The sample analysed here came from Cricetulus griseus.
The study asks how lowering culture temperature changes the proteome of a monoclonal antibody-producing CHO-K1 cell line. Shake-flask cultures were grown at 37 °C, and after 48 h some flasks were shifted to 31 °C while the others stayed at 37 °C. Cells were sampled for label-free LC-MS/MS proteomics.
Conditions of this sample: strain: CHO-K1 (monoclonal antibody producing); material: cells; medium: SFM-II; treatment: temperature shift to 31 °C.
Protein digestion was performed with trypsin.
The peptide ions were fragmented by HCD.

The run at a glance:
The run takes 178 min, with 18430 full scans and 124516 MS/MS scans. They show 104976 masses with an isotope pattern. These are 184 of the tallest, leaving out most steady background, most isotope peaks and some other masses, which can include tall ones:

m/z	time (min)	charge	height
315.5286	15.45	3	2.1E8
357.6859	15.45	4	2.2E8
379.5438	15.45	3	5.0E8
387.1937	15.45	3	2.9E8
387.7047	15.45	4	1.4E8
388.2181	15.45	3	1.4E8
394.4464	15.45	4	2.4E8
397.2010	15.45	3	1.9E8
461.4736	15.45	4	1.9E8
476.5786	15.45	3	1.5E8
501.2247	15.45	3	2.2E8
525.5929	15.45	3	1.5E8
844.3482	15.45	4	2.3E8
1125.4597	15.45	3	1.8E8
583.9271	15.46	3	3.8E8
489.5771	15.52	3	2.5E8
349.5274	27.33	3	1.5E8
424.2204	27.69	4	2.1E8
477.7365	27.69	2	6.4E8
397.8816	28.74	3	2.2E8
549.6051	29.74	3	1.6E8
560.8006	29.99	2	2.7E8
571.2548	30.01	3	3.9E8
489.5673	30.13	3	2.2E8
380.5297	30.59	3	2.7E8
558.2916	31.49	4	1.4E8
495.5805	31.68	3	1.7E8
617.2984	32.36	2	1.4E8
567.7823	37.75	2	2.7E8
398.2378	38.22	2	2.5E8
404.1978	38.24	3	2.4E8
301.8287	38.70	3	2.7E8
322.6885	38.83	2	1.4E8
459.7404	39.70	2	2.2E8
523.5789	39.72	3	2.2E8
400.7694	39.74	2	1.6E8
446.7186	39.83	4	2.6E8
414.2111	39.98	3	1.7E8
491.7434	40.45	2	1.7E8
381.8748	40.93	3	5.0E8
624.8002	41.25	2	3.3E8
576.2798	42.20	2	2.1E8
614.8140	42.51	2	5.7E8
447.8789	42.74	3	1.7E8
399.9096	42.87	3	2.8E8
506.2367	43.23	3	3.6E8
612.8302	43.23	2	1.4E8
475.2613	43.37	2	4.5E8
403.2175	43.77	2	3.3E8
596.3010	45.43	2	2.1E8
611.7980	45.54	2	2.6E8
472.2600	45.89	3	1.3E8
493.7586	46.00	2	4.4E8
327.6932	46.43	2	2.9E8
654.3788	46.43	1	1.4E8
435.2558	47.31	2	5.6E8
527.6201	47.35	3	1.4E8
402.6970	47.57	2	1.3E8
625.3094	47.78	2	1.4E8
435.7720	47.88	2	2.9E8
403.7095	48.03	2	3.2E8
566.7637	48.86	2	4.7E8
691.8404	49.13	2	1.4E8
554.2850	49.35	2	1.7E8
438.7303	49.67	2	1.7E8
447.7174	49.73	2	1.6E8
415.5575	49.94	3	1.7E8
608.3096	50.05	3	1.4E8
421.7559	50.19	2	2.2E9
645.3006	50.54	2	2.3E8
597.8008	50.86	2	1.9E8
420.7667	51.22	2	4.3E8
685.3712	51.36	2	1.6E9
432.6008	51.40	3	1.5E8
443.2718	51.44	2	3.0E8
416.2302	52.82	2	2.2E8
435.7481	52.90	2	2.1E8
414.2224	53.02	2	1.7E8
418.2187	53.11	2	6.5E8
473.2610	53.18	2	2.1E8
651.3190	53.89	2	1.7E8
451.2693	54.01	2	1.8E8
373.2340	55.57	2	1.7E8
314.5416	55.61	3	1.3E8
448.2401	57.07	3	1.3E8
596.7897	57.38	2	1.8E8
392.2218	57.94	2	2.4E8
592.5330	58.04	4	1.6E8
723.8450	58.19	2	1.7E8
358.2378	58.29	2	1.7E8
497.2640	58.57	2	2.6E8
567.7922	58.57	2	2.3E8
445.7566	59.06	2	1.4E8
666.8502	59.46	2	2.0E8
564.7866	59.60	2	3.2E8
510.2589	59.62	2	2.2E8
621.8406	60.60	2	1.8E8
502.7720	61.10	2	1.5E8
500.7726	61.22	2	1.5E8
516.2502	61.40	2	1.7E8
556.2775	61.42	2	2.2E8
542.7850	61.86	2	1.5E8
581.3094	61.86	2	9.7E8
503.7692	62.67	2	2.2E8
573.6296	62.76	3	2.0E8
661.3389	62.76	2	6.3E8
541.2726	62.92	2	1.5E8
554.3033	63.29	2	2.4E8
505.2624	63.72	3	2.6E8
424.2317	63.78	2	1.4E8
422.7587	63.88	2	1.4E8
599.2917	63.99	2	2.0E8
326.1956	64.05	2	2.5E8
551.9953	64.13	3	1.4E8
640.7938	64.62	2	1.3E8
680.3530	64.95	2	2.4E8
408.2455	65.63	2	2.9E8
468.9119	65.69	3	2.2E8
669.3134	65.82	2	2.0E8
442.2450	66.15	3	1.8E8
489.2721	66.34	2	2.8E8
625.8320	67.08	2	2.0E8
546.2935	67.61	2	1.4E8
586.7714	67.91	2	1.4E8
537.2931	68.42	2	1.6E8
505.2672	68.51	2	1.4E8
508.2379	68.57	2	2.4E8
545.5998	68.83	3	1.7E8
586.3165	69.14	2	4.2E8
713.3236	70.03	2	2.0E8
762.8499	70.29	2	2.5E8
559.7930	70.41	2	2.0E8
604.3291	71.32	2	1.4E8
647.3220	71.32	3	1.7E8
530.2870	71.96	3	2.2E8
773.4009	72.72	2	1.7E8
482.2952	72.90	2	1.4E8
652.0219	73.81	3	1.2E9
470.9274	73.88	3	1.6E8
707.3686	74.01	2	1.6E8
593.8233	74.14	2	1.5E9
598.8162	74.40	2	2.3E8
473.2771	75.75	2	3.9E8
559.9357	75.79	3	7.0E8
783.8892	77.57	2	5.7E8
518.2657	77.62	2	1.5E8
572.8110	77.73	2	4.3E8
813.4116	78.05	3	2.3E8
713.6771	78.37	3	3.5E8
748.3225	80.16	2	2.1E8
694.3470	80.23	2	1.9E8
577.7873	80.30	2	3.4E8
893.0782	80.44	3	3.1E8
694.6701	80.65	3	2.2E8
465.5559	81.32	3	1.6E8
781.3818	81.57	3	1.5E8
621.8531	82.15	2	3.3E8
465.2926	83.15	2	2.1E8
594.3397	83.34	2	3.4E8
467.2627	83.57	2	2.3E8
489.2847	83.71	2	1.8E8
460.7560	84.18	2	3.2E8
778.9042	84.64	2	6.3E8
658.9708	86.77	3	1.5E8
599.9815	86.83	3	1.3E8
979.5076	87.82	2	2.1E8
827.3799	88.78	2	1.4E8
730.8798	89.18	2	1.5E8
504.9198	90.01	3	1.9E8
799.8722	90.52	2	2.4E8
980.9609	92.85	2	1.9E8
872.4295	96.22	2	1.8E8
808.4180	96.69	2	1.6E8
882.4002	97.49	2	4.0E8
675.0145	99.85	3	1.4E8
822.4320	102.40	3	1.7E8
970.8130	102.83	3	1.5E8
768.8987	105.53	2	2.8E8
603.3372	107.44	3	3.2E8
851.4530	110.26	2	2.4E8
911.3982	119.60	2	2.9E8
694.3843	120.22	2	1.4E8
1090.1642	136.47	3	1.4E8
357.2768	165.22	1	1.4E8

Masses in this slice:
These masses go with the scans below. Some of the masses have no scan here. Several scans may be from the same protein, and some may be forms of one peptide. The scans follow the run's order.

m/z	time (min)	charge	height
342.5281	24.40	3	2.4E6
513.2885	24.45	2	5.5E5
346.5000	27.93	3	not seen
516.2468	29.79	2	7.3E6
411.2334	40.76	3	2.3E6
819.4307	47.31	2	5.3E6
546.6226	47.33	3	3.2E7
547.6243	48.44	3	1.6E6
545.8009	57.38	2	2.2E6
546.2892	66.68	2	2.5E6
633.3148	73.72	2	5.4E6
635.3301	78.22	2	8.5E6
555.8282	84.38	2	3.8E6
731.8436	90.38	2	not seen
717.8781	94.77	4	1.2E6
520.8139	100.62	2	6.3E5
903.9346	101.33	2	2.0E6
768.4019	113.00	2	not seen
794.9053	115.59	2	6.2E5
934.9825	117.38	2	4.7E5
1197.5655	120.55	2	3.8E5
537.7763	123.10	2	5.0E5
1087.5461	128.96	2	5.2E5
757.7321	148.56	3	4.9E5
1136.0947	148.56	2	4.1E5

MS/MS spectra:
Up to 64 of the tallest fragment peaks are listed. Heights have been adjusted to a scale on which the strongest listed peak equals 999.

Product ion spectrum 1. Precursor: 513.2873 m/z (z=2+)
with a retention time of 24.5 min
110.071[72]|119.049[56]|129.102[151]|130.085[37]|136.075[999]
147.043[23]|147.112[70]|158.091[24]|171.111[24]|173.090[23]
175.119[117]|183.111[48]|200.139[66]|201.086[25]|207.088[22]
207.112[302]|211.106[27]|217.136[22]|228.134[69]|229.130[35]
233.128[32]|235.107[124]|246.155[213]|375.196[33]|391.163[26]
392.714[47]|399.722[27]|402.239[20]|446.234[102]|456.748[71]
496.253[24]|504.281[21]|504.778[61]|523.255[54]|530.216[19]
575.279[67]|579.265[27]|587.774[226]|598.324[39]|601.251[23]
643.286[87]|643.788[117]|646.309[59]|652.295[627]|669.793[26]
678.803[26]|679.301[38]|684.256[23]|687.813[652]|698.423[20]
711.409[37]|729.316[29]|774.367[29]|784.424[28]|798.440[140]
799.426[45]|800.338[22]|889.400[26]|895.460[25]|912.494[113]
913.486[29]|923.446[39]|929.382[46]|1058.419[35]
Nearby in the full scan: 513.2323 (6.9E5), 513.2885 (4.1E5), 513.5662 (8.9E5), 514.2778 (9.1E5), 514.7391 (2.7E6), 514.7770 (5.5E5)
Annotation: y1 +K = 147.112 | y5 = 598.324 | y6 +L = 711.409 | y7 +S = 798.440 | y7²⁺ = 399.722 | y8 +N = 912.494 | y8²⁺ = 456.748 | b2 +IN = 228.134 | y1-H2O = 129.102 | y1-NH3 = 130.085 | y8-NH3 = 895.460 | b2-NH3 = 211.106 | a2 = 200.139 | precursor-H2O²⁺ = 504.281 | precursor-NH3²⁺ = 504.778 | imm. H = 110.071
Matches:
* INSLNHSIK (99%)
Probably co-isolated: YAEERDQAEAEAR [z=3] - y1 = 175.119 | b2 = 235.107 | y2 = 246.155 | y3 = 375.196 | y4 = 446.234 | y5 = 575.279 | y6 = 646.309 | y7 = 774.367 | y8 = 889.400

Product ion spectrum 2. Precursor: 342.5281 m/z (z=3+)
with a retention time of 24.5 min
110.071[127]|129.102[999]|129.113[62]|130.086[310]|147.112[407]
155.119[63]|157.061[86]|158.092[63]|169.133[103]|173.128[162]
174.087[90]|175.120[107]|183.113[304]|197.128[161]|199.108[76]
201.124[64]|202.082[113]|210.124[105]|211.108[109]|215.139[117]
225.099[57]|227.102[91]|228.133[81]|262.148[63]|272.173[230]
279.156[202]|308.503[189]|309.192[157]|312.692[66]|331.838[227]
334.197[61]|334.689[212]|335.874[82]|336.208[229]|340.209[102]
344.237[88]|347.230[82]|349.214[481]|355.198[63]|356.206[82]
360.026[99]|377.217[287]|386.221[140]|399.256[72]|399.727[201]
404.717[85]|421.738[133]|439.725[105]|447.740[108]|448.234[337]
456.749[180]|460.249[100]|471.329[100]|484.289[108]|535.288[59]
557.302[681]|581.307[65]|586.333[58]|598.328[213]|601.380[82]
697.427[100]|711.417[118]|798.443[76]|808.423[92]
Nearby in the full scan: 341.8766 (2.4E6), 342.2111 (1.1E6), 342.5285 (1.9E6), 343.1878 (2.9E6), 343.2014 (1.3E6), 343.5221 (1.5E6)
The same neutral mass as scan 1, at another charge and at about the same time. Shared peaks include scan 1's b2, y1, y5, y6, y7, y7²⁺ and y8²⁺.
Annotation: y1 +K = 147.112 | y3 +SI = 347.230 | y4 +H = 484.289 | y5 +N = 598.328 | y6 +L = 711.417 | y6²⁺ = 356.206 | y7 +S = 798.443 | y7²⁺ = 399.727 | y8²⁺ +N = 456.749 | b2 +IN = 228.133 | y1-H2O = 129.102 | y1-NH3 = 130.086 | y5-NH3 = 581.307 | y8-H2O²⁺ = 447.740 | y8-NH3²⁺ = 448.234 | b2-H2O = 210.124 | b2-NH3 = 211.108 | imm. H = 110.071
Matches:
* INSLNHSIK (99%)

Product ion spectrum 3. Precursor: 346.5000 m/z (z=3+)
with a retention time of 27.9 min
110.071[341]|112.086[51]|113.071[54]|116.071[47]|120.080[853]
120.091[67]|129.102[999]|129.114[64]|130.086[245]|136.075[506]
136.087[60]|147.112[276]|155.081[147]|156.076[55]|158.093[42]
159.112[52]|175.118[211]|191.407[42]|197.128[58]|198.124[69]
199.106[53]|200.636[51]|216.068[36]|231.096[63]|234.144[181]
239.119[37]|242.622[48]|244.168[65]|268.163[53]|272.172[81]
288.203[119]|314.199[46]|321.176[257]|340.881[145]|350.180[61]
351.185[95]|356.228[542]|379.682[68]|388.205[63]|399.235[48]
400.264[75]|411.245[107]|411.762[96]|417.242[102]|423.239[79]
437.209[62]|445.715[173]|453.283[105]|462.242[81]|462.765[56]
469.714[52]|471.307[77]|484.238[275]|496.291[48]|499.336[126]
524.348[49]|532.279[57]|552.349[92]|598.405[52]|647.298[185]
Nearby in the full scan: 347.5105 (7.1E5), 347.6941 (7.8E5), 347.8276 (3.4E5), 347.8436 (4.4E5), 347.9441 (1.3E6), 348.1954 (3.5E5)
Annotation: y1 +R = 175.118 | y2 +I = 288.203 | y3 +E = 417.242 | y4 +D = 532.279 | y5 +D = 647.298 | y6²⁺ +K = 388.205 | y7²⁺ +D = 445.715 | y1-NH3 = 158.093 | y3-H2O = 399.235 | y6-NH3²⁺ = 379.682 | y7-NH3²⁺ = 437.209 | imm. R-NH3 = 112.086 | imm. F = 120.080 | imm. R = 129.114
Matches:
* FDKDDEIR (99%)

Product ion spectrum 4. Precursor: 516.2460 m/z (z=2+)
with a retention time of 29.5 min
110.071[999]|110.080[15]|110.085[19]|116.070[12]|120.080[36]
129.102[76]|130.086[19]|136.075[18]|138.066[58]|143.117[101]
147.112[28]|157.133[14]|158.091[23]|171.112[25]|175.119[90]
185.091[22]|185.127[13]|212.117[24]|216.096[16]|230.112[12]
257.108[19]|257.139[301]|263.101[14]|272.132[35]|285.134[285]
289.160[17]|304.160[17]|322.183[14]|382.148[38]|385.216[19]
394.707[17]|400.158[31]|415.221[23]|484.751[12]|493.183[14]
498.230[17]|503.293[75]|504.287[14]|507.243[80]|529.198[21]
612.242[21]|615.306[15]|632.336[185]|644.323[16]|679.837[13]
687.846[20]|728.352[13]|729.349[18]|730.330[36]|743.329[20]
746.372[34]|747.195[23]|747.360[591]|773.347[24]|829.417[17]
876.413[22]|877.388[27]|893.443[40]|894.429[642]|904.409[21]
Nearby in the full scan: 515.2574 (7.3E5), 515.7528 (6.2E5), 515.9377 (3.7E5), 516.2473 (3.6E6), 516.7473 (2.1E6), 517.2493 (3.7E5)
Annotation: y1 +R = 175.119 | y2 +N = 289.160 | y4 +TI = 503.293 | y5 +E = 632.336 | y6 +D = 747.360 | y7 +F = 894.429 | b2 +HF = 285.134 | b3 +D = 400.158 | b4 +E = 529.198 | b6 +TI = 743.329 | y1-NH3 = 158.091 | y2-NH3 = 272.132 | y3-NH3 = 385.216 | y5-NH3 = 615.306 | y6-H2O = 729.349 | y6-NH3 = 730.330 | y7-H2O = 876.413 | y7-NH3 = 877.388 | b3-H2O = 382.148 | b5-H2O = 612.242 | a2 = 257.139 | precursor-H2O²⁺ = 507.243 | internal FD = 263.101 | imm. H = 110.071 | imm. F = 120.080
Matches:
* HFDETINR (99%)

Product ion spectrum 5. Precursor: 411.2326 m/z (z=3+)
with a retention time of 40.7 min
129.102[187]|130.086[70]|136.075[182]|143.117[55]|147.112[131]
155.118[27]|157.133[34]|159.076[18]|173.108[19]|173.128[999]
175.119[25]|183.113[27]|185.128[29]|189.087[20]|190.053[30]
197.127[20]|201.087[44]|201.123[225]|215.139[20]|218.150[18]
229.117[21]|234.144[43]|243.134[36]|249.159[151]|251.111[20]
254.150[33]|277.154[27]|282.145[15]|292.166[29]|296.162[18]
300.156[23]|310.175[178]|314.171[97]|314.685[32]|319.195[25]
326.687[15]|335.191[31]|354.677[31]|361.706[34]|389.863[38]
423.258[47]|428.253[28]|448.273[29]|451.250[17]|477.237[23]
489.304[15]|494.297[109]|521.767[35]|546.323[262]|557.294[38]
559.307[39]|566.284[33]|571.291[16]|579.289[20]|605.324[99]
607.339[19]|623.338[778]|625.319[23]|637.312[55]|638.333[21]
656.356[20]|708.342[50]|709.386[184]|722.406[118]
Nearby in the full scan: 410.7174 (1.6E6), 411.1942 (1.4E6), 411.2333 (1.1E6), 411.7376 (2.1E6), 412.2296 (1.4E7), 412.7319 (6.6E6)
Annotation: y1 +K = 147.112 | y2 +S = 234.144 | y3 +T = 335.191 | y4 +L = 448.273 | b4 = 428.253 | b5 +E = 557.294 | b6 +V = 656.356 | y1-H2O = 129.102 | y1-NH3 = 130.086 | y5-NH3 = 559.307 | a2 = 143.117
Matches:
* GIKEEVQLTSK (90%)
Probably co-isolated: TVEALYK [z=2] - b2 = 201.123 | y2 = 310.175 | y3 = 423.258 | y4 = 494.297 | y5 = 623.338 | y6 = 722.406

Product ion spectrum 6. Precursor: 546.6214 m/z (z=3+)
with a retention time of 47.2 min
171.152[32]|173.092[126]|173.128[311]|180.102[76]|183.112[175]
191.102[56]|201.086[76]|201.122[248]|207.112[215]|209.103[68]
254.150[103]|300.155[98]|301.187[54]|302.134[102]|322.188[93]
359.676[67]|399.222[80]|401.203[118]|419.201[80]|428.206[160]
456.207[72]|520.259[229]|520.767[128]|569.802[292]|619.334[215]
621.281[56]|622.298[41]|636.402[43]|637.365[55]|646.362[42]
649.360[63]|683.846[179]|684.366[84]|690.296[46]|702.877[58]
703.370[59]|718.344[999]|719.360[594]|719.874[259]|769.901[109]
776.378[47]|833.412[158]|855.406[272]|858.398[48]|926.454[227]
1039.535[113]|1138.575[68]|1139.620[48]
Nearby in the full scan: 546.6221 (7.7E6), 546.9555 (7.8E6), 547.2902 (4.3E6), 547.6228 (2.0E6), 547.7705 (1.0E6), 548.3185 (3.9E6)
Annotation: y8 = 718.344 | y8²⁺ = 359.676 | y9 +H = 855.406 | y9²⁺ = 428.206 | y10 +A = 926.454 | y11 +L = 1039.535 | y11²⁺ = 520.259 | y12 +V = 1138.575 | y12²⁺ = 569.802 | y13²⁺ +V = 619.334 | y14²⁺ +E = 683.846 | y16²⁺ +TA = 769.901 | b2 +VT = 201.122 | b4 +AE = 401.203 | y9-H2O²⁺ = 419.201 | b2-H2O = 183.112 | b3-H2O = 254.150 | a2 = 173.128 | internal TA = 173.092 | internal AE = 201.086 | internal AH = 209.103 | internal AEV = 300.155 | internal TAE = 302.134 | internal LAH = 322.188 | internal AEVV = 399.222
Matches:
* VTAEVVLAHPGGGSTSR (99%)

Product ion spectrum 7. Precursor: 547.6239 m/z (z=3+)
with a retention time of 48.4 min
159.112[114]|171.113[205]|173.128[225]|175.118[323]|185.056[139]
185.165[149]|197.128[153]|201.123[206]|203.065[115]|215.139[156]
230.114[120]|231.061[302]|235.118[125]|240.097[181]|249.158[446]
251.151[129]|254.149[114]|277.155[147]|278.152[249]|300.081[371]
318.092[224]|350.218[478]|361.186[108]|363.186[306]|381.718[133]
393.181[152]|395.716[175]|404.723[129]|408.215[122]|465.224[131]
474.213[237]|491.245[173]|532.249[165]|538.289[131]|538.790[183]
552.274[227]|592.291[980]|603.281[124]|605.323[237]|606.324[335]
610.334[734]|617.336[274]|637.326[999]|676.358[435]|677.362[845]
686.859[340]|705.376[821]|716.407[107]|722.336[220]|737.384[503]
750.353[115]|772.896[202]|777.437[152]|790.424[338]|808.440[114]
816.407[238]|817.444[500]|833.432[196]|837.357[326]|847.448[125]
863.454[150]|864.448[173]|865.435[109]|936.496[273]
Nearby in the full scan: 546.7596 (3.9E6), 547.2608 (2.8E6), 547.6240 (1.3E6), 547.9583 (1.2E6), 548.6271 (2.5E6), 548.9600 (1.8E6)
Annotation: y3 +SEK = 363.186 | y4 +Q = 491.245 | y5 +T = 592.291 | y6 +I = 705.376 | y7 +Q = 833.432 | b3 +VLH = 350.218 | b5 +PY = 610.334 | b7 +PT = 808.440 | b7²⁺ = 404.723 | b8 +Q = 936.496 | y4-NH3 = 474.213 | y7-NH3 = 816.407 | y7-H2O²⁺ = 408.215 | y11-H2O²⁺ = 637.326 | b7-H2O = 790.424 | b7-H2O²⁺ = 395.716 | a2 = 185.165
Matches:
* VLHPYPTQITQSEK (99%)

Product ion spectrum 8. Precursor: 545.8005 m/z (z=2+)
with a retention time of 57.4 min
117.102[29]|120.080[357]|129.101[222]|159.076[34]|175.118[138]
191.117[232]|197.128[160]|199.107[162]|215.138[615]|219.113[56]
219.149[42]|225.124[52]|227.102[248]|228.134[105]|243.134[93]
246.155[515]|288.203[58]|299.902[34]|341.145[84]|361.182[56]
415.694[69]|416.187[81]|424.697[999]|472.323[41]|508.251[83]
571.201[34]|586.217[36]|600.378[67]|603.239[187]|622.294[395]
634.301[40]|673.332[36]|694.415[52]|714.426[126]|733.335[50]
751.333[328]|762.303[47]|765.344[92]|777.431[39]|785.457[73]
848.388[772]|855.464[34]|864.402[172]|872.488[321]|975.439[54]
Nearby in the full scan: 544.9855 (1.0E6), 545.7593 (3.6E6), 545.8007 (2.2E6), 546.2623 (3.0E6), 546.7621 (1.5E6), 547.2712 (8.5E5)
Annotation: y1 +R = 175.118 | y2 +I = 288.203 | y4 +AI = 472.323 | y5 +Q = 600.378 | y6 +N = 714.426 | y7 +A = 785.457 | y8 +S = 872.488 | b2 +AF = 219.113 | y8-NH3 = 855.464 | a2 = 191.117 | imm. F = 120.080
Matches:
* AFSANQAIIR (99%)

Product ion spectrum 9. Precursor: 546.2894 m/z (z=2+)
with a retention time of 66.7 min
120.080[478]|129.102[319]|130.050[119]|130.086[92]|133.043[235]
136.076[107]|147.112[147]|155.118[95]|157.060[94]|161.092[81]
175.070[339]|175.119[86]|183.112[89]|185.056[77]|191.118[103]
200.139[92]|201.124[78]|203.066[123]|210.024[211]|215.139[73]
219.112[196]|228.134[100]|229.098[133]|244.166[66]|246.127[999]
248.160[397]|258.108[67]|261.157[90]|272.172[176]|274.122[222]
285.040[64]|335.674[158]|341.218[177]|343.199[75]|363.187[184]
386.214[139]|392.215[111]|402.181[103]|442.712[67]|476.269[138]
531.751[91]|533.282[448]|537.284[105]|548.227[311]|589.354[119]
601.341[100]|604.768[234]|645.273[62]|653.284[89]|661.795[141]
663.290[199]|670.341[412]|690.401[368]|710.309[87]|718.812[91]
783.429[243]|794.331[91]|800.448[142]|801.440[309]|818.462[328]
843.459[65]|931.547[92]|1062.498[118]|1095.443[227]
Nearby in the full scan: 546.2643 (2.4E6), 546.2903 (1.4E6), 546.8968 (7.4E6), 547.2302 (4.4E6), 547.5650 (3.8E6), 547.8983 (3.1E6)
Annotation: y1 +K = 147.112 | y2 +T = 248.160 | y3 +D = 363.187 | y4 +L = 476.269 | y5 +L = 589.354 | y6 +T = 690.401 | y7 +Q = 818.462 | y8 +L = 931.547 | b2 +C[Carbamidomethyl]L = 274.122 | b3 +Q = 402.181 | y1-H2O = 129.102 | y1-NH3 = 130.086 | y7-H2O = 800.448 | y7-NH3 = 801.440 | a1 = 133.043 | a2 = 246.127 | precursor-H2O²⁺ = 537.284 | internal LQT = 343.199
Matches:
* C[Carbamidomethyl]LQTLLDTK (99%)

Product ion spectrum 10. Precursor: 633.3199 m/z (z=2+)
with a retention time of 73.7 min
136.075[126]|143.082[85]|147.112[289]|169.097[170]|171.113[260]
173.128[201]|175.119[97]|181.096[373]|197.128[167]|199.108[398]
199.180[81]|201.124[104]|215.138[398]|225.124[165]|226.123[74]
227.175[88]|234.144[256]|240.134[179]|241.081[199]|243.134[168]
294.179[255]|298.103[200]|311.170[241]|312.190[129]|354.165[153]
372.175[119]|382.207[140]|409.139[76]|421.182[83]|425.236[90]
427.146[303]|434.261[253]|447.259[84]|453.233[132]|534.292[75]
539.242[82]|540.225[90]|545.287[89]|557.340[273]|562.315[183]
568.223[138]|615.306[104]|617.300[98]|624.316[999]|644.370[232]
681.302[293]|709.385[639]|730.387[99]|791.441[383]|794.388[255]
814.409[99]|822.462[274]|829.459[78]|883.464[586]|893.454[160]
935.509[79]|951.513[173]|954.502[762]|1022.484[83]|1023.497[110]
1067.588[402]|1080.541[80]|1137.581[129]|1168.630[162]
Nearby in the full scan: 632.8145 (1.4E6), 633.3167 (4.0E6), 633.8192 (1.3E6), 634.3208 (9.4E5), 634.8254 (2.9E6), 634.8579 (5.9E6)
Annotation: y1 +K = 147.112 | y2 +S = 234.144 | y4 +SL = 434.261 | y5 +Q = 562.315 | y6 +F = 709.385 | y7 +L = 822.462 | y8 +E = 951.513 | y9 +E = 1080.541 | y10 +G = 1137.581 | y5-NH3 = 545.287 | b3-NH3 = 298.103 | b4-NH3 = 427.146 | b5-H2O = 539.242 | b5-NH3 = 540.225 | precursor-H2O²⁺ = 624.316
Matches:
* QGEELFQSLSK (99%)
Probably co-isolated: ELEVLLM[Oxidation]C[Carbamidomethyl]NK [z=2] - b2 = 243.134 | b3 = 372.175 | y3 = 421.182 | y4 = 568.223 | y5 = 681.302 | y6 = 794.388 | y7 = 893.454

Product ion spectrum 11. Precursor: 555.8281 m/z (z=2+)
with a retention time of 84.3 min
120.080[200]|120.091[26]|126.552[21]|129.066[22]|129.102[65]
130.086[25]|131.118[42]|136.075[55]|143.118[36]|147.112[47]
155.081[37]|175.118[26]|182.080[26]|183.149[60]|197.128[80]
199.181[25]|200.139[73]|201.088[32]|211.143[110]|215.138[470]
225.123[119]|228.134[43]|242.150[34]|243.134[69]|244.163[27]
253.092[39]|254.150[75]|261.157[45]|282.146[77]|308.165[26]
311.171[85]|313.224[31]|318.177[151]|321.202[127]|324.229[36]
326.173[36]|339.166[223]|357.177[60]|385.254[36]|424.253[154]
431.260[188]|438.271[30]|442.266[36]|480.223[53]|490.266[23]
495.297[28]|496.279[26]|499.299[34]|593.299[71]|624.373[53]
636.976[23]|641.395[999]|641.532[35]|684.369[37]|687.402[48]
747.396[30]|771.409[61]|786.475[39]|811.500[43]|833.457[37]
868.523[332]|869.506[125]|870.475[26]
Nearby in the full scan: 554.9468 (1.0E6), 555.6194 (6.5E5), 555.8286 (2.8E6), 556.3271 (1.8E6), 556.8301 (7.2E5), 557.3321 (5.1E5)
Annotation: y1 +K = 147.112 | y2 +N = 261.157 | y3 +G = 318.177 | y4 +I = 431.260 | y6 +PI = 641.395 | y6²⁺ = 321.202 | y8 +GI = 811.500 | y9 +G = 868.523 | b2 +EL = 243.134 | b4 +GG = 357.177 | y1-H2O = 129.102 | y1-NH3 = 130.086 | y6-NH3 = 624.373 | b2-H2O = 225.123 | b3-H2O = 282.146 | b4-H2O = 339.166 | a2 = 215.138 | internal IP-CO = 183.149 | internal IP = 211.143 | internal LGG = 228.134 | internal IPI = 324.229
Matches:
* ELGGIPIIGNK (99%)
Probably co-isolated: DHINLPGFSGQNPLR [z=3] - y1 = 175.118 | b2 = 253.092 | y3 = 385.254 | b4 = 480.223 | y4 = 499.299 | b5 = 593.299 | y7 = 771.409

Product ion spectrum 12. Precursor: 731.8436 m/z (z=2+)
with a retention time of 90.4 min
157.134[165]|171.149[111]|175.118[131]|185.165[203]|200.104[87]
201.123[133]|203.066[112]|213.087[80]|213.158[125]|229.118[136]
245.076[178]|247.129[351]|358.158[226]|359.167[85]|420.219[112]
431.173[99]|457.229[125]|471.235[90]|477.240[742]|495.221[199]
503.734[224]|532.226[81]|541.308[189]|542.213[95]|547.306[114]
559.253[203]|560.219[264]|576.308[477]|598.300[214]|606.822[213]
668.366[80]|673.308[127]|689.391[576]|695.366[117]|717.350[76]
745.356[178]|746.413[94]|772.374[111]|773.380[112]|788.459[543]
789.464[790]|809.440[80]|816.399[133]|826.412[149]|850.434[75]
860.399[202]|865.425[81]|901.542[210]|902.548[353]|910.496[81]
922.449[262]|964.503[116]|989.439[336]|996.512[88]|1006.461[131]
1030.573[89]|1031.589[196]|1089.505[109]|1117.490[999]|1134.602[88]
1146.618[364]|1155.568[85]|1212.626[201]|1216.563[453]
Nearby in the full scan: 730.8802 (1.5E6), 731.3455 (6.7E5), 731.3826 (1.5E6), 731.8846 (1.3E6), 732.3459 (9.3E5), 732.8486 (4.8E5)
Annotation: y2 +ID = 247.129 | b5 = 598.300 | b6 +F = 745.356 | b7 +D = 860.399 | b8 +E = 989.439 | b8²⁺ = 495.221 | b9 +Q = 1117.490 | b9²⁺ = 559.253 | b10 +V = 1216.563 | y2-H2O = 229.118 | y4-NH3 = 457.229 | a9 = 1089.505
Matches:
* FVDHVFDEQVID (99%)

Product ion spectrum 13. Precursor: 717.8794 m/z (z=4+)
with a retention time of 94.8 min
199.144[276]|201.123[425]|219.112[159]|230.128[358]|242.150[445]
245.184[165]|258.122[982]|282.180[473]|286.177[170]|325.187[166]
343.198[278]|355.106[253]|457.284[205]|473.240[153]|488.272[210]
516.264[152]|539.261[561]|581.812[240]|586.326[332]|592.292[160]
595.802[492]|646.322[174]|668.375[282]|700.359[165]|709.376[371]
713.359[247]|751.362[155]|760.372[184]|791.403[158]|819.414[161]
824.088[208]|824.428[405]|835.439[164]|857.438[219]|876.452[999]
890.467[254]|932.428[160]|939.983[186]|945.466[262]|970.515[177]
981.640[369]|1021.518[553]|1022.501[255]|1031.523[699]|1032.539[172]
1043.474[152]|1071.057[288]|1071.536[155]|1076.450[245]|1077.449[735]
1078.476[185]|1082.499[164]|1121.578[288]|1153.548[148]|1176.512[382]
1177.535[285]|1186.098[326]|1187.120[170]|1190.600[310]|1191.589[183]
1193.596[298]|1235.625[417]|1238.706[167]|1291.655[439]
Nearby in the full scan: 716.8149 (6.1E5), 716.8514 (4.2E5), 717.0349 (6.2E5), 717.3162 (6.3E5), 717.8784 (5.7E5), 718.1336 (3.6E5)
Annotation: y5 = 592.292 | y9 = 1031.523 | y9²⁺ = 516.264 | y11 +PY = 1291.655 | y11²⁺ = 646.322 | y16²⁺ = 939.983 | y17²⁺ +Y = 1021.518 | y18²⁺ +V = 1071.057 | y19²⁺ +T = 1121.578 | y20²⁺ +E = 1186.098 | y21²⁺ +V = 1235.625 | y21³⁺ = 824.088 | b2 +IS = 201.123 | y4-H2O = 473.240 | b3-H2O = 282.180 | internal SVV = 286.177 | internal TQI-H2O = 325.187 | internal TQI = 343.198 | internal PYPTQI = 700.359 | y21³⁺ M+1 = 824.428
Matches:
* ISVVVETVYTHVLHPYPTQITQSEK (90%)

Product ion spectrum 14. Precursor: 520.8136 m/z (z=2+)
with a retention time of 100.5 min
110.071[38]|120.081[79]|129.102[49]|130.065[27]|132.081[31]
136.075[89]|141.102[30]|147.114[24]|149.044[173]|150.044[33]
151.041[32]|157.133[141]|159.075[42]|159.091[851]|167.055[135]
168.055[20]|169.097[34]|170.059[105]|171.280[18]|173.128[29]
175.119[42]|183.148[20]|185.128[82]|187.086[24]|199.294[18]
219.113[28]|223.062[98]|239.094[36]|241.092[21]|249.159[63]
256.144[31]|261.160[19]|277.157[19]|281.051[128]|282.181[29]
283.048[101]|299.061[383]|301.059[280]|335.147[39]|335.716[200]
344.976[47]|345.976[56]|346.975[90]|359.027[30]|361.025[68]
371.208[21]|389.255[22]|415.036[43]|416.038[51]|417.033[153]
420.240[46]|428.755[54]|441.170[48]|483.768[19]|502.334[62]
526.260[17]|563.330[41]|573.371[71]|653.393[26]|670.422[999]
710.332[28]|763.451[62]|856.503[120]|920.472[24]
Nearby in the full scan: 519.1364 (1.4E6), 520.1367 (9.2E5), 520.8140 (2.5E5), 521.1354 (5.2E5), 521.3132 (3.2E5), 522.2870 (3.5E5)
Annotation: y1 +R = 175.119 | y4 +LLT = 502.334 | y5 +A = 573.371 | y6 +P = 670.422 | y6²⁺ = 335.716 | y7 +W = 856.503 | y7²⁺ = 428.755 | b2 +AL = 185.128 | b3 +W = 371.208 | y6-NH3 = 653.393 | y7-NH3²⁺ = 420.240 | a2 = 157.133 | internal PA-CO = 141.102 | internal PA = 169.097 | internal PAL = 282.181 | imm. W = 159.091
Matches:
* ALWPALLTR (99%)

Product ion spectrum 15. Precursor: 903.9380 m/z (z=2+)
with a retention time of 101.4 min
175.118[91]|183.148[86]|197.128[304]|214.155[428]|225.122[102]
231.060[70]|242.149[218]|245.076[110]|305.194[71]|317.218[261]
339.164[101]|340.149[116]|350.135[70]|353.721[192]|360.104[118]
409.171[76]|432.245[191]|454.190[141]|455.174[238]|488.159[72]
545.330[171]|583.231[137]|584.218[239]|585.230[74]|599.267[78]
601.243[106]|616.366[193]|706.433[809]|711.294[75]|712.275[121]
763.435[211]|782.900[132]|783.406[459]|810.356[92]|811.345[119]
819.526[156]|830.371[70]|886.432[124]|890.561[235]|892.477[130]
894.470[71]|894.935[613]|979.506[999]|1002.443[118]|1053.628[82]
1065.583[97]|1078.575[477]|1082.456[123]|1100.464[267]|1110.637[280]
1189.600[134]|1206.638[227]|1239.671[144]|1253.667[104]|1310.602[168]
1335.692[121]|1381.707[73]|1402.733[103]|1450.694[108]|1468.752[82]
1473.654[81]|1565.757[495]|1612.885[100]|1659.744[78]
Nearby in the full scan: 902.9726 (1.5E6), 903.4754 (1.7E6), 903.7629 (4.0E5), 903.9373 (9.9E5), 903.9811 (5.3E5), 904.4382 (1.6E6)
Annotation: y3 +GLK = 317.218 | y4 +D = 432.245 | y5 +L = 545.330 | y6 +A = 616.366 | y7 +F = 763.435 | y8 +E = 892.477 | y9 +S = 979.506 | y10 +V = 1078.575 | y11 +Q = 1206.638 | y12 +E = 1335.692 | y13 +D = 1450.694 | b2 +QL = 242.149 | b5 +DDE = 601.243 | y11-NH3 = 1189.600 | b2-NH3 = 225.122 | b3-H2O = 339.164 | b3-NH3 = 340.149 | b4-H2O = 454.190 | b4-NH3 = 455.174 | b5-H2O = 583.231 | b5-NH3 = 584.218 | b6-H2O = 711.294 | b6-NH3 = 712.275 | b7-H2O = 810.356 | b7-NH3 = 811.345 | b13-NH3 = 1473.654 | a2 = 214.155 | precursor-H2O²⁺ = 894.935 | internal DD = 231.060 | internal DE = 245.076 | internal DDE = 360.104 | internal DDEQ = 488.159
Matches:
* QLDDEQVSEFALDGLK (99%)

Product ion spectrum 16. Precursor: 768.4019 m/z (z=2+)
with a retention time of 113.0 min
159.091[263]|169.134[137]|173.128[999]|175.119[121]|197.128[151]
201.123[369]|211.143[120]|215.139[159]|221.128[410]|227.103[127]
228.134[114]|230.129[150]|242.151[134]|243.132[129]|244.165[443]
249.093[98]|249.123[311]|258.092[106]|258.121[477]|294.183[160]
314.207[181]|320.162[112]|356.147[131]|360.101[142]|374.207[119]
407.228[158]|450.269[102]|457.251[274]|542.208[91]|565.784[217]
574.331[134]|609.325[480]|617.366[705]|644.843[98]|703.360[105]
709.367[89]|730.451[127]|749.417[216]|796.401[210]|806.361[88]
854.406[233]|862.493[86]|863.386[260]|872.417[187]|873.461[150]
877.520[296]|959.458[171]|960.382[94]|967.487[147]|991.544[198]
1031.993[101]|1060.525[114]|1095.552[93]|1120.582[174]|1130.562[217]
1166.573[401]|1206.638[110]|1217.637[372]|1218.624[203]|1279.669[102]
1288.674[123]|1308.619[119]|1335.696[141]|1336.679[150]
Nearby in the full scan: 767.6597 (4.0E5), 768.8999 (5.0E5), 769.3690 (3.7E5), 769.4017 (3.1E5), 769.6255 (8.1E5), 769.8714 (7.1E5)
Annotation: y2 +PK = 244.165 | y3 +Y = 407.228 | y5 +PL = 617.366 | y6 +I = 730.451 | y7 +F = 877.520 | y10 +DDV = 1206.638 | y11 +E = 1335.696 | b2 +SI = 201.123 | b7 = 806.361 | b5-H2O = 542.208 | a2 = 173.128 | internal EDD = 360.101 | internal PLY = 374.207
Matches:
* SIEDDVFIPLYPK (99%)

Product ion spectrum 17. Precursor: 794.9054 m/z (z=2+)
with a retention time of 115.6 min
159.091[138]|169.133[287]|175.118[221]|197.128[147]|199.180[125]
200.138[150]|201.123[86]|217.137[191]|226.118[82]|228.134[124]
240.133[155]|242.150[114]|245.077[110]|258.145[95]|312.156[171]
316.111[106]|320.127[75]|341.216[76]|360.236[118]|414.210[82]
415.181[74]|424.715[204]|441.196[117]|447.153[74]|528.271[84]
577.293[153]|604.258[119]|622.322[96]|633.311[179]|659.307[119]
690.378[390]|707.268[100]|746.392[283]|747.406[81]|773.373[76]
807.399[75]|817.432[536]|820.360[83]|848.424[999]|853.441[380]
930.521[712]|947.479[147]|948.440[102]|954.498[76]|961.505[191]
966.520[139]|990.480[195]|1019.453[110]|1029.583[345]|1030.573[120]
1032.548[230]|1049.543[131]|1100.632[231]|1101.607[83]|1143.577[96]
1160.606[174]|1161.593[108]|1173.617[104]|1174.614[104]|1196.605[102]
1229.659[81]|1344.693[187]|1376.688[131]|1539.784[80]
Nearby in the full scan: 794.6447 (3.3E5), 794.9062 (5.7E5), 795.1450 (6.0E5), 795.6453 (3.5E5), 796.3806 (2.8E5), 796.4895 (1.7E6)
Annotation: y1 +R = 175.118 | y5 = 633.311 | y6 +L = 746.392 | y7 +A = 817.432 | y8 +L = 930.521 | y9 +V = 1029.583 | y10 +A = 1100.632 | y11 +E = 1229.659 | y12 +D = 1344.693 | b6 = 659.307 | a2 = 217.137 | internal DEA = 316.111 | internal DEAV = 415.181 | internal MDEA = 447.153
Matches:
* LMDEAVLALC[Carbamidomethyl]NLAR (99%)

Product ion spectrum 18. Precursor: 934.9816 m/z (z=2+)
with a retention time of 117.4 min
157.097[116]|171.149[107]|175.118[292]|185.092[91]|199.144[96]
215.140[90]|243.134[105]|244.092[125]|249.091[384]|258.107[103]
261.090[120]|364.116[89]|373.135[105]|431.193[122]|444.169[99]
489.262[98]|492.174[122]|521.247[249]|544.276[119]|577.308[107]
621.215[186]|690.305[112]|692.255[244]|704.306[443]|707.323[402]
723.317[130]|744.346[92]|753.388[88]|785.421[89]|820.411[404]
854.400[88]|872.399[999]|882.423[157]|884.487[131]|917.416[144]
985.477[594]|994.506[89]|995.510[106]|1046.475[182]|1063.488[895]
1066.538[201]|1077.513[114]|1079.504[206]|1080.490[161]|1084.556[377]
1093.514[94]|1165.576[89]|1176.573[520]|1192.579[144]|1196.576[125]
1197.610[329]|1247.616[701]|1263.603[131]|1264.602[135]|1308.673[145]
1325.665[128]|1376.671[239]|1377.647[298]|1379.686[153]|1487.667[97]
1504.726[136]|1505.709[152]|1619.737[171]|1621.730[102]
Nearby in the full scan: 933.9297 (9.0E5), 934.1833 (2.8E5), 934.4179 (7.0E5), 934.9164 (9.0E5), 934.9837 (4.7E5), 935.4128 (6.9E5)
Annotation: y6 = 704.306 | y8 +PA = 872.399 | y9 +L = 985.477 | y10 +V = 1084.556 | b4 = 431.193 | b5 +L = 544.276 | b7 +QL = 785.421 | b8 +V = 884.487 | y8-H2O = 854.400 | y10-H2O = 1066.538 | y12-NH3 = 1308.673
Matches:
* GLMELQLVLPAPDTDEK (90%)

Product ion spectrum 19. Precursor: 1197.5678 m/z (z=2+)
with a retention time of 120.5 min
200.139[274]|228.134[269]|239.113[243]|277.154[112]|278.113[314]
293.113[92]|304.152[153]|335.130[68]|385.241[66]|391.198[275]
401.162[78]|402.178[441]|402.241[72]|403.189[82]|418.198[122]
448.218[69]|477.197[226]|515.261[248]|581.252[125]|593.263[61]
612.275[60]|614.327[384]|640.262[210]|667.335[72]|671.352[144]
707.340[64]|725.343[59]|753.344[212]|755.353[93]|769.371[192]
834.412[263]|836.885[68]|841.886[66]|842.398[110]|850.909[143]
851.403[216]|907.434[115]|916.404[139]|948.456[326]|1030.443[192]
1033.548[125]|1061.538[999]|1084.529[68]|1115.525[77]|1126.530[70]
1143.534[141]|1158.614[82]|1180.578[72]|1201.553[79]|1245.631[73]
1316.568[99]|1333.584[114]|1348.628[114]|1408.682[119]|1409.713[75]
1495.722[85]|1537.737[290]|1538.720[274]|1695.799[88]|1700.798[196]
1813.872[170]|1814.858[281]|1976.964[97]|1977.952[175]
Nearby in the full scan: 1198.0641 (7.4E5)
Annotation: y3 +LGD = 304.152 | y4 +N = 418.198 | y5 +Y = 581.252 | y11 = 1333.584 | b2 +TH = 239.113 | b3 +Y = 402.178 | b4 +I = 515.261 | b5 +V = 614.327 | b6 +G = 671.352 | b7 +Y = 834.412 | b8 +N = 948.456 | b9 +L = 1061.538 | b10 +P = 1158.614 | b11 +S = 1245.631 | b12 +Y = 1408.682 | b13 +E = 1537.737 | b13²⁺ = 769.371 | b14 +Y = 1700.798 | b14²⁺ = 850.909 | b15 +L = 1813.872 | b15²⁺ = 907.434 | b16 +Y = 1976.964 | y4-NH3 = 401.162 | y11-NH3 = 1316.568 | b14-H2O²⁺ = 841.886 | b14-NH3²⁺ = 842.398 | a9 = 1033.548 | internal NL-CO = 200.139 | internal NL = 228.134 | internal YI = 277.154 | internal YN = 278.113 | internal YE = 293.113 | internal YNL = 391.198 | internal GYNL = 448.218 | internal PSYE = 477.197 | internal PSYEY = 640.262 | internal PSYEYL = 753.344 | b14²⁺ M+1 = 851.403 | b16 M+1 = 1977.952
Matches:
* THYIVGYNLPSYEYLYNLGD (99%)

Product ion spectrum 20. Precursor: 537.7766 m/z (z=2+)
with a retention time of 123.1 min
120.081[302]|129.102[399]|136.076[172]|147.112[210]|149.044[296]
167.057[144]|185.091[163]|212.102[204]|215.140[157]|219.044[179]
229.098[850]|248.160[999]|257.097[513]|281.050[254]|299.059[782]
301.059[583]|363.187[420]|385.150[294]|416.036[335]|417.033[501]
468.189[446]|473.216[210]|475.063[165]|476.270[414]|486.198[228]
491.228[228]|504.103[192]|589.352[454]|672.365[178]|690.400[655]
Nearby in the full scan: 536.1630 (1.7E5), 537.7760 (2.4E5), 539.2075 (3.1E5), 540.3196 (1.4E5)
Compared with scan 9, this peptide measures about 17.03 Da lighter. Shared peaks include that scan's y1, y2, y3, y4, y5 and y6. Shifted by that mass: that scan's b2 to 257.097, b3 to 385.150.
Annotation: y1 +K = 147.112 | y2 +T = 248.160 | y3 +D = 363.187 | y4 +L = 476.270 | y5 +L = 589.352 | y6 +T = 690.400 | b2 +C[Pyro-carbamidomethyl]L = 257.097 | b3 +Q = 385.150 | b4 +T = 486.198 | y1-H2O = 129.102 | b4-H2O = 468.189 | a2 = 229.098 | internal TL = 215.140
Matches:
* C[Pyro-carbamidomethyl]LQTLLDTK (75%)

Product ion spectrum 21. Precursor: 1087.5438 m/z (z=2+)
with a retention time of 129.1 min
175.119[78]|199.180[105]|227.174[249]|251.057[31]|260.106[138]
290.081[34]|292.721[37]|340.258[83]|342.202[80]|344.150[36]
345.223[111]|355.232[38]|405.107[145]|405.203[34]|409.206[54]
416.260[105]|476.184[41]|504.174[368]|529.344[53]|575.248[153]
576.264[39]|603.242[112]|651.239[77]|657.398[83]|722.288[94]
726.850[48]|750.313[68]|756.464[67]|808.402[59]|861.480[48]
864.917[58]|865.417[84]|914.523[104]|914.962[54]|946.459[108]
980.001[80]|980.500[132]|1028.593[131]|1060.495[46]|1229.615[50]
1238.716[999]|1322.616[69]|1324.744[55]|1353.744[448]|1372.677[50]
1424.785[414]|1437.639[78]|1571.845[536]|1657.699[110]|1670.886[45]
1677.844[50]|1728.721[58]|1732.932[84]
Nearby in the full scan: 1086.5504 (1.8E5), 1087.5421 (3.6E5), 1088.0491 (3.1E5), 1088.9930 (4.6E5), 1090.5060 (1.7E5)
Annotation: y1 +R = 175.119 | y3 +GL = 345.223 | y4 +A = 416.260 | y5 +L = 529.344 | y6 +Q = 657.398 | y7 +V = 756.464 | y12 = 1238.716 | y13 +D = 1353.744 | y14 +A = 1424.785 | y15 +F = 1571.845 | b2 +VC[Carbamidomethyl] = 260.106 | b4 +ED = 504.174 | b5 +V = 603.242 | b6 +F = 750.313 | a5 = 575.248 | internal C[Carbamidomethyl]E = 290.081 | internal LAGL = 355.232 | internal C[Carbamidomethyl]ED = 405.107
Matches:
* VC[Carbamidomethyl]EDVFADPLNSAVQLAGLR (99%)

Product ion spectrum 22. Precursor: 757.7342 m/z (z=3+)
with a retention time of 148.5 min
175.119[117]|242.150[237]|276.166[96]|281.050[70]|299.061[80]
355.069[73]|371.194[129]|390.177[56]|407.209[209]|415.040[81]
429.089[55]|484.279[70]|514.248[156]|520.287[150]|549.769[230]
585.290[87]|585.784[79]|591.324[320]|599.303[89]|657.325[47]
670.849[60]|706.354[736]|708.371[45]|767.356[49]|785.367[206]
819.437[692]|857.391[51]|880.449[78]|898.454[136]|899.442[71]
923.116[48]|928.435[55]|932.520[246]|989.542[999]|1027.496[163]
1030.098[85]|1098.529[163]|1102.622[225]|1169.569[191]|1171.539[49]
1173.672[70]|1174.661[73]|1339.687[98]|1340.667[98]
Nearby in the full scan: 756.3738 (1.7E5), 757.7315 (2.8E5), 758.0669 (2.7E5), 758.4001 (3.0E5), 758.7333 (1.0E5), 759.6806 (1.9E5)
Annotation: y1 +R = 175.119 | y2 +T = 276.166 | y3 +M = 407.209 | y4 +I = 520.287 | y5 +A = 591.324 | y6 +D = 706.354 | y7 +L = 819.437 | y8 +L = 932.520 | y9 +G = 989.542 | y10 +L = 1102.622 | y11 +A = 1173.672 | b2 +LQ = 242.150 | b3 +E = 371.194 | b4 +L = 484.279 | b5 +D = 599.303 | b7 +GE = 785.367 | b8 +L = 898.454 | b9 +E = 1027.496 | b10 +A = 1098.529 | b11 +A = 1169.569 | b13 +LG = 1339.687 | y3-NH3 = 390.177 | b7-H2O = 767.356 | b8-H2O = 880.449
Matches:
* LQELDGELEAALGLLDAIMTR (99%)

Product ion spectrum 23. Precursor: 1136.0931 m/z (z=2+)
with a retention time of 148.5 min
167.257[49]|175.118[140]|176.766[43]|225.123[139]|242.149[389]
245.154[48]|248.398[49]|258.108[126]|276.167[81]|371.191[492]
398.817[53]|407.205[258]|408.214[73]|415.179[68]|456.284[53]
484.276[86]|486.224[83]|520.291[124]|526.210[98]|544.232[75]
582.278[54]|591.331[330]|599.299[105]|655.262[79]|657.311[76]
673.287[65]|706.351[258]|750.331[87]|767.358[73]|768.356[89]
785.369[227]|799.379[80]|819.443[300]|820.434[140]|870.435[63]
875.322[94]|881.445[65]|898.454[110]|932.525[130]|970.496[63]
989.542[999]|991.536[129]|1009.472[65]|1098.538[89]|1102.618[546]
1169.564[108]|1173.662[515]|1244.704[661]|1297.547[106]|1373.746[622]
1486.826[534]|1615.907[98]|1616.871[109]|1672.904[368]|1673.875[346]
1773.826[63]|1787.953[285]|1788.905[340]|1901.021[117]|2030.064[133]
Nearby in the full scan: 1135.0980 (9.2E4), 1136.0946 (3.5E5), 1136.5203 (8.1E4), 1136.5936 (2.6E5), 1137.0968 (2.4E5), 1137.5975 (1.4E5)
The same neutral mass as scan 22, in a different charge state and at about the same time. Recurring here: that scan's y4, y5, y6, y7, y8, y9, y10 and y11.
Annotation: y1 +R = 175.118 | y2 +T = 276.167 | y3 +M = 407.205 | y4 +I = 520.291 | y5 +A = 591.331 | y6 +D = 706.351 | y7 +L = 819.443 | y8 +L = 932.525 | y9 +G = 989.542 | y10 +L = 1102.618 | y11 +A = 1173.662 | y12 +A = 1244.704 | y13 +E = 1373.746 | y14 +L = 1486.826 | y16 +GE = 1672.904 | y17 +D = 1787.953 | y18 +L = 1901.021 | y19 +E = 2030.064 | b2 +LQ = 242.149 | b3 +E = 371.191 | b4 +L = 484.276 | b5 +D = 599.299 | b7 +GE = 785.369 | b8 +L = 898.454 | b10 +EA = 1098.538 | b11 +A = 1169.564 | b2-NH3 = 225.123 | b5-NH3 = 582.278 | b7-H2O = 767.358 | b7-NH3 = 768.356 | b9-H2O = 1009.472 | a4 = 456.284 | internal QE = 258.108 | internal ELDG = 415.179
Matches:
* LQELDGELEAALGLLDAIMTR (99%)

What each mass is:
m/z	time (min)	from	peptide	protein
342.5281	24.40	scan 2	INSLNHSIK	Armc10
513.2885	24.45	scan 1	INSLNHSIK	Armc10
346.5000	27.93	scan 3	FDKDDEIR	Gcn1
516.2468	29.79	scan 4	HFDETINR	Rpn1
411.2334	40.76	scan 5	GIKEEVQLTSK	Gcn1
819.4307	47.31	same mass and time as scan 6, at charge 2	VTAEVVLAHPGGGSTSR	Rpn1
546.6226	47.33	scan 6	VTAEVVLAHPGGGSTSR	Rpn1
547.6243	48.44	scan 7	VLHPYPTQITQSEK	Rpn1
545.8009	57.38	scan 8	AFSANQAIIR	Armc10
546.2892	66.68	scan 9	C[Carbamidomethyl]LQTLLDTK	Gcn1
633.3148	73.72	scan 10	QGEELFQSLSK	Gcn1
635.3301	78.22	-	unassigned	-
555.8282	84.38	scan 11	ELGGIPIIGNK	Armc10
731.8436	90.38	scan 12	FVDHVFDEQVID	Rpn1
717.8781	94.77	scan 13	ISVVVETVYTHVLHPYPTQITQSEK	Rpn1
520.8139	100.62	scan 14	ALWPALLTR	Gcn1
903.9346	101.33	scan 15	QLDDEQVSEFALDGLK	Gcn1
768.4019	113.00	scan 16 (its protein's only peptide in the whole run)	SIEDDVFIPLYPK	Gcfc2 (rests on one peptide)
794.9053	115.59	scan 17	LMDEAVLALC[Carbamidomethyl]NLAR	Gcn1
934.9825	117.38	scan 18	GLMELQLVLPAPDTDEK	Gcn1
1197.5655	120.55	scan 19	THYIVGYNLPSYEYLYNLGD	Rpn1
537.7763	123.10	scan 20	C[Pyro-carbamidomethyl]LQTLLDTK (uncertain)	Gcn1, if the peptide is right
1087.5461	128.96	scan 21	VC[Carbamidomethyl]EDVFADPLNSAVQLAGLR	Armc10
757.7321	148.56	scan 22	LQELDGELEAALGLLDAIMTR	Gcn1
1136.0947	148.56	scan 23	LQELDGELEAALGLLDAIMTR	Gcn1

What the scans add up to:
- Scans 1, 2, 8, 11 and 21: 4 peptides of Armadillo repeat containing 10 (Armc10, A0A8C2MY30). These scans cover residues 89-118 and 145-164 of its 306 residues.
- Scans 3, 5, 9, 10, 14, 15, 17, 18, 22 and 23: 9 peptides of Stalled ribosome sensor GCN1 (Gcn1, A0A8C2LJ24). These scans cover residues 314-327, 685-693, 819-829, 848-868, 1106-1122, 1136-1143, 1596-1604, 2052-2067 and 2625-2635 of its 2672 residues. Scan 20 may belong here too.
- Scans 4, 6, 7, 12, 13 and 19: 6 peptides of Dolichyl-diphosphooligosaccharide--protein glycosyltransferase subunit 1 (Rpn1, G3HID0). These scans cover residues 51-67, 129-153, 330-349, 357-368 and 497-504 of its 609 residues.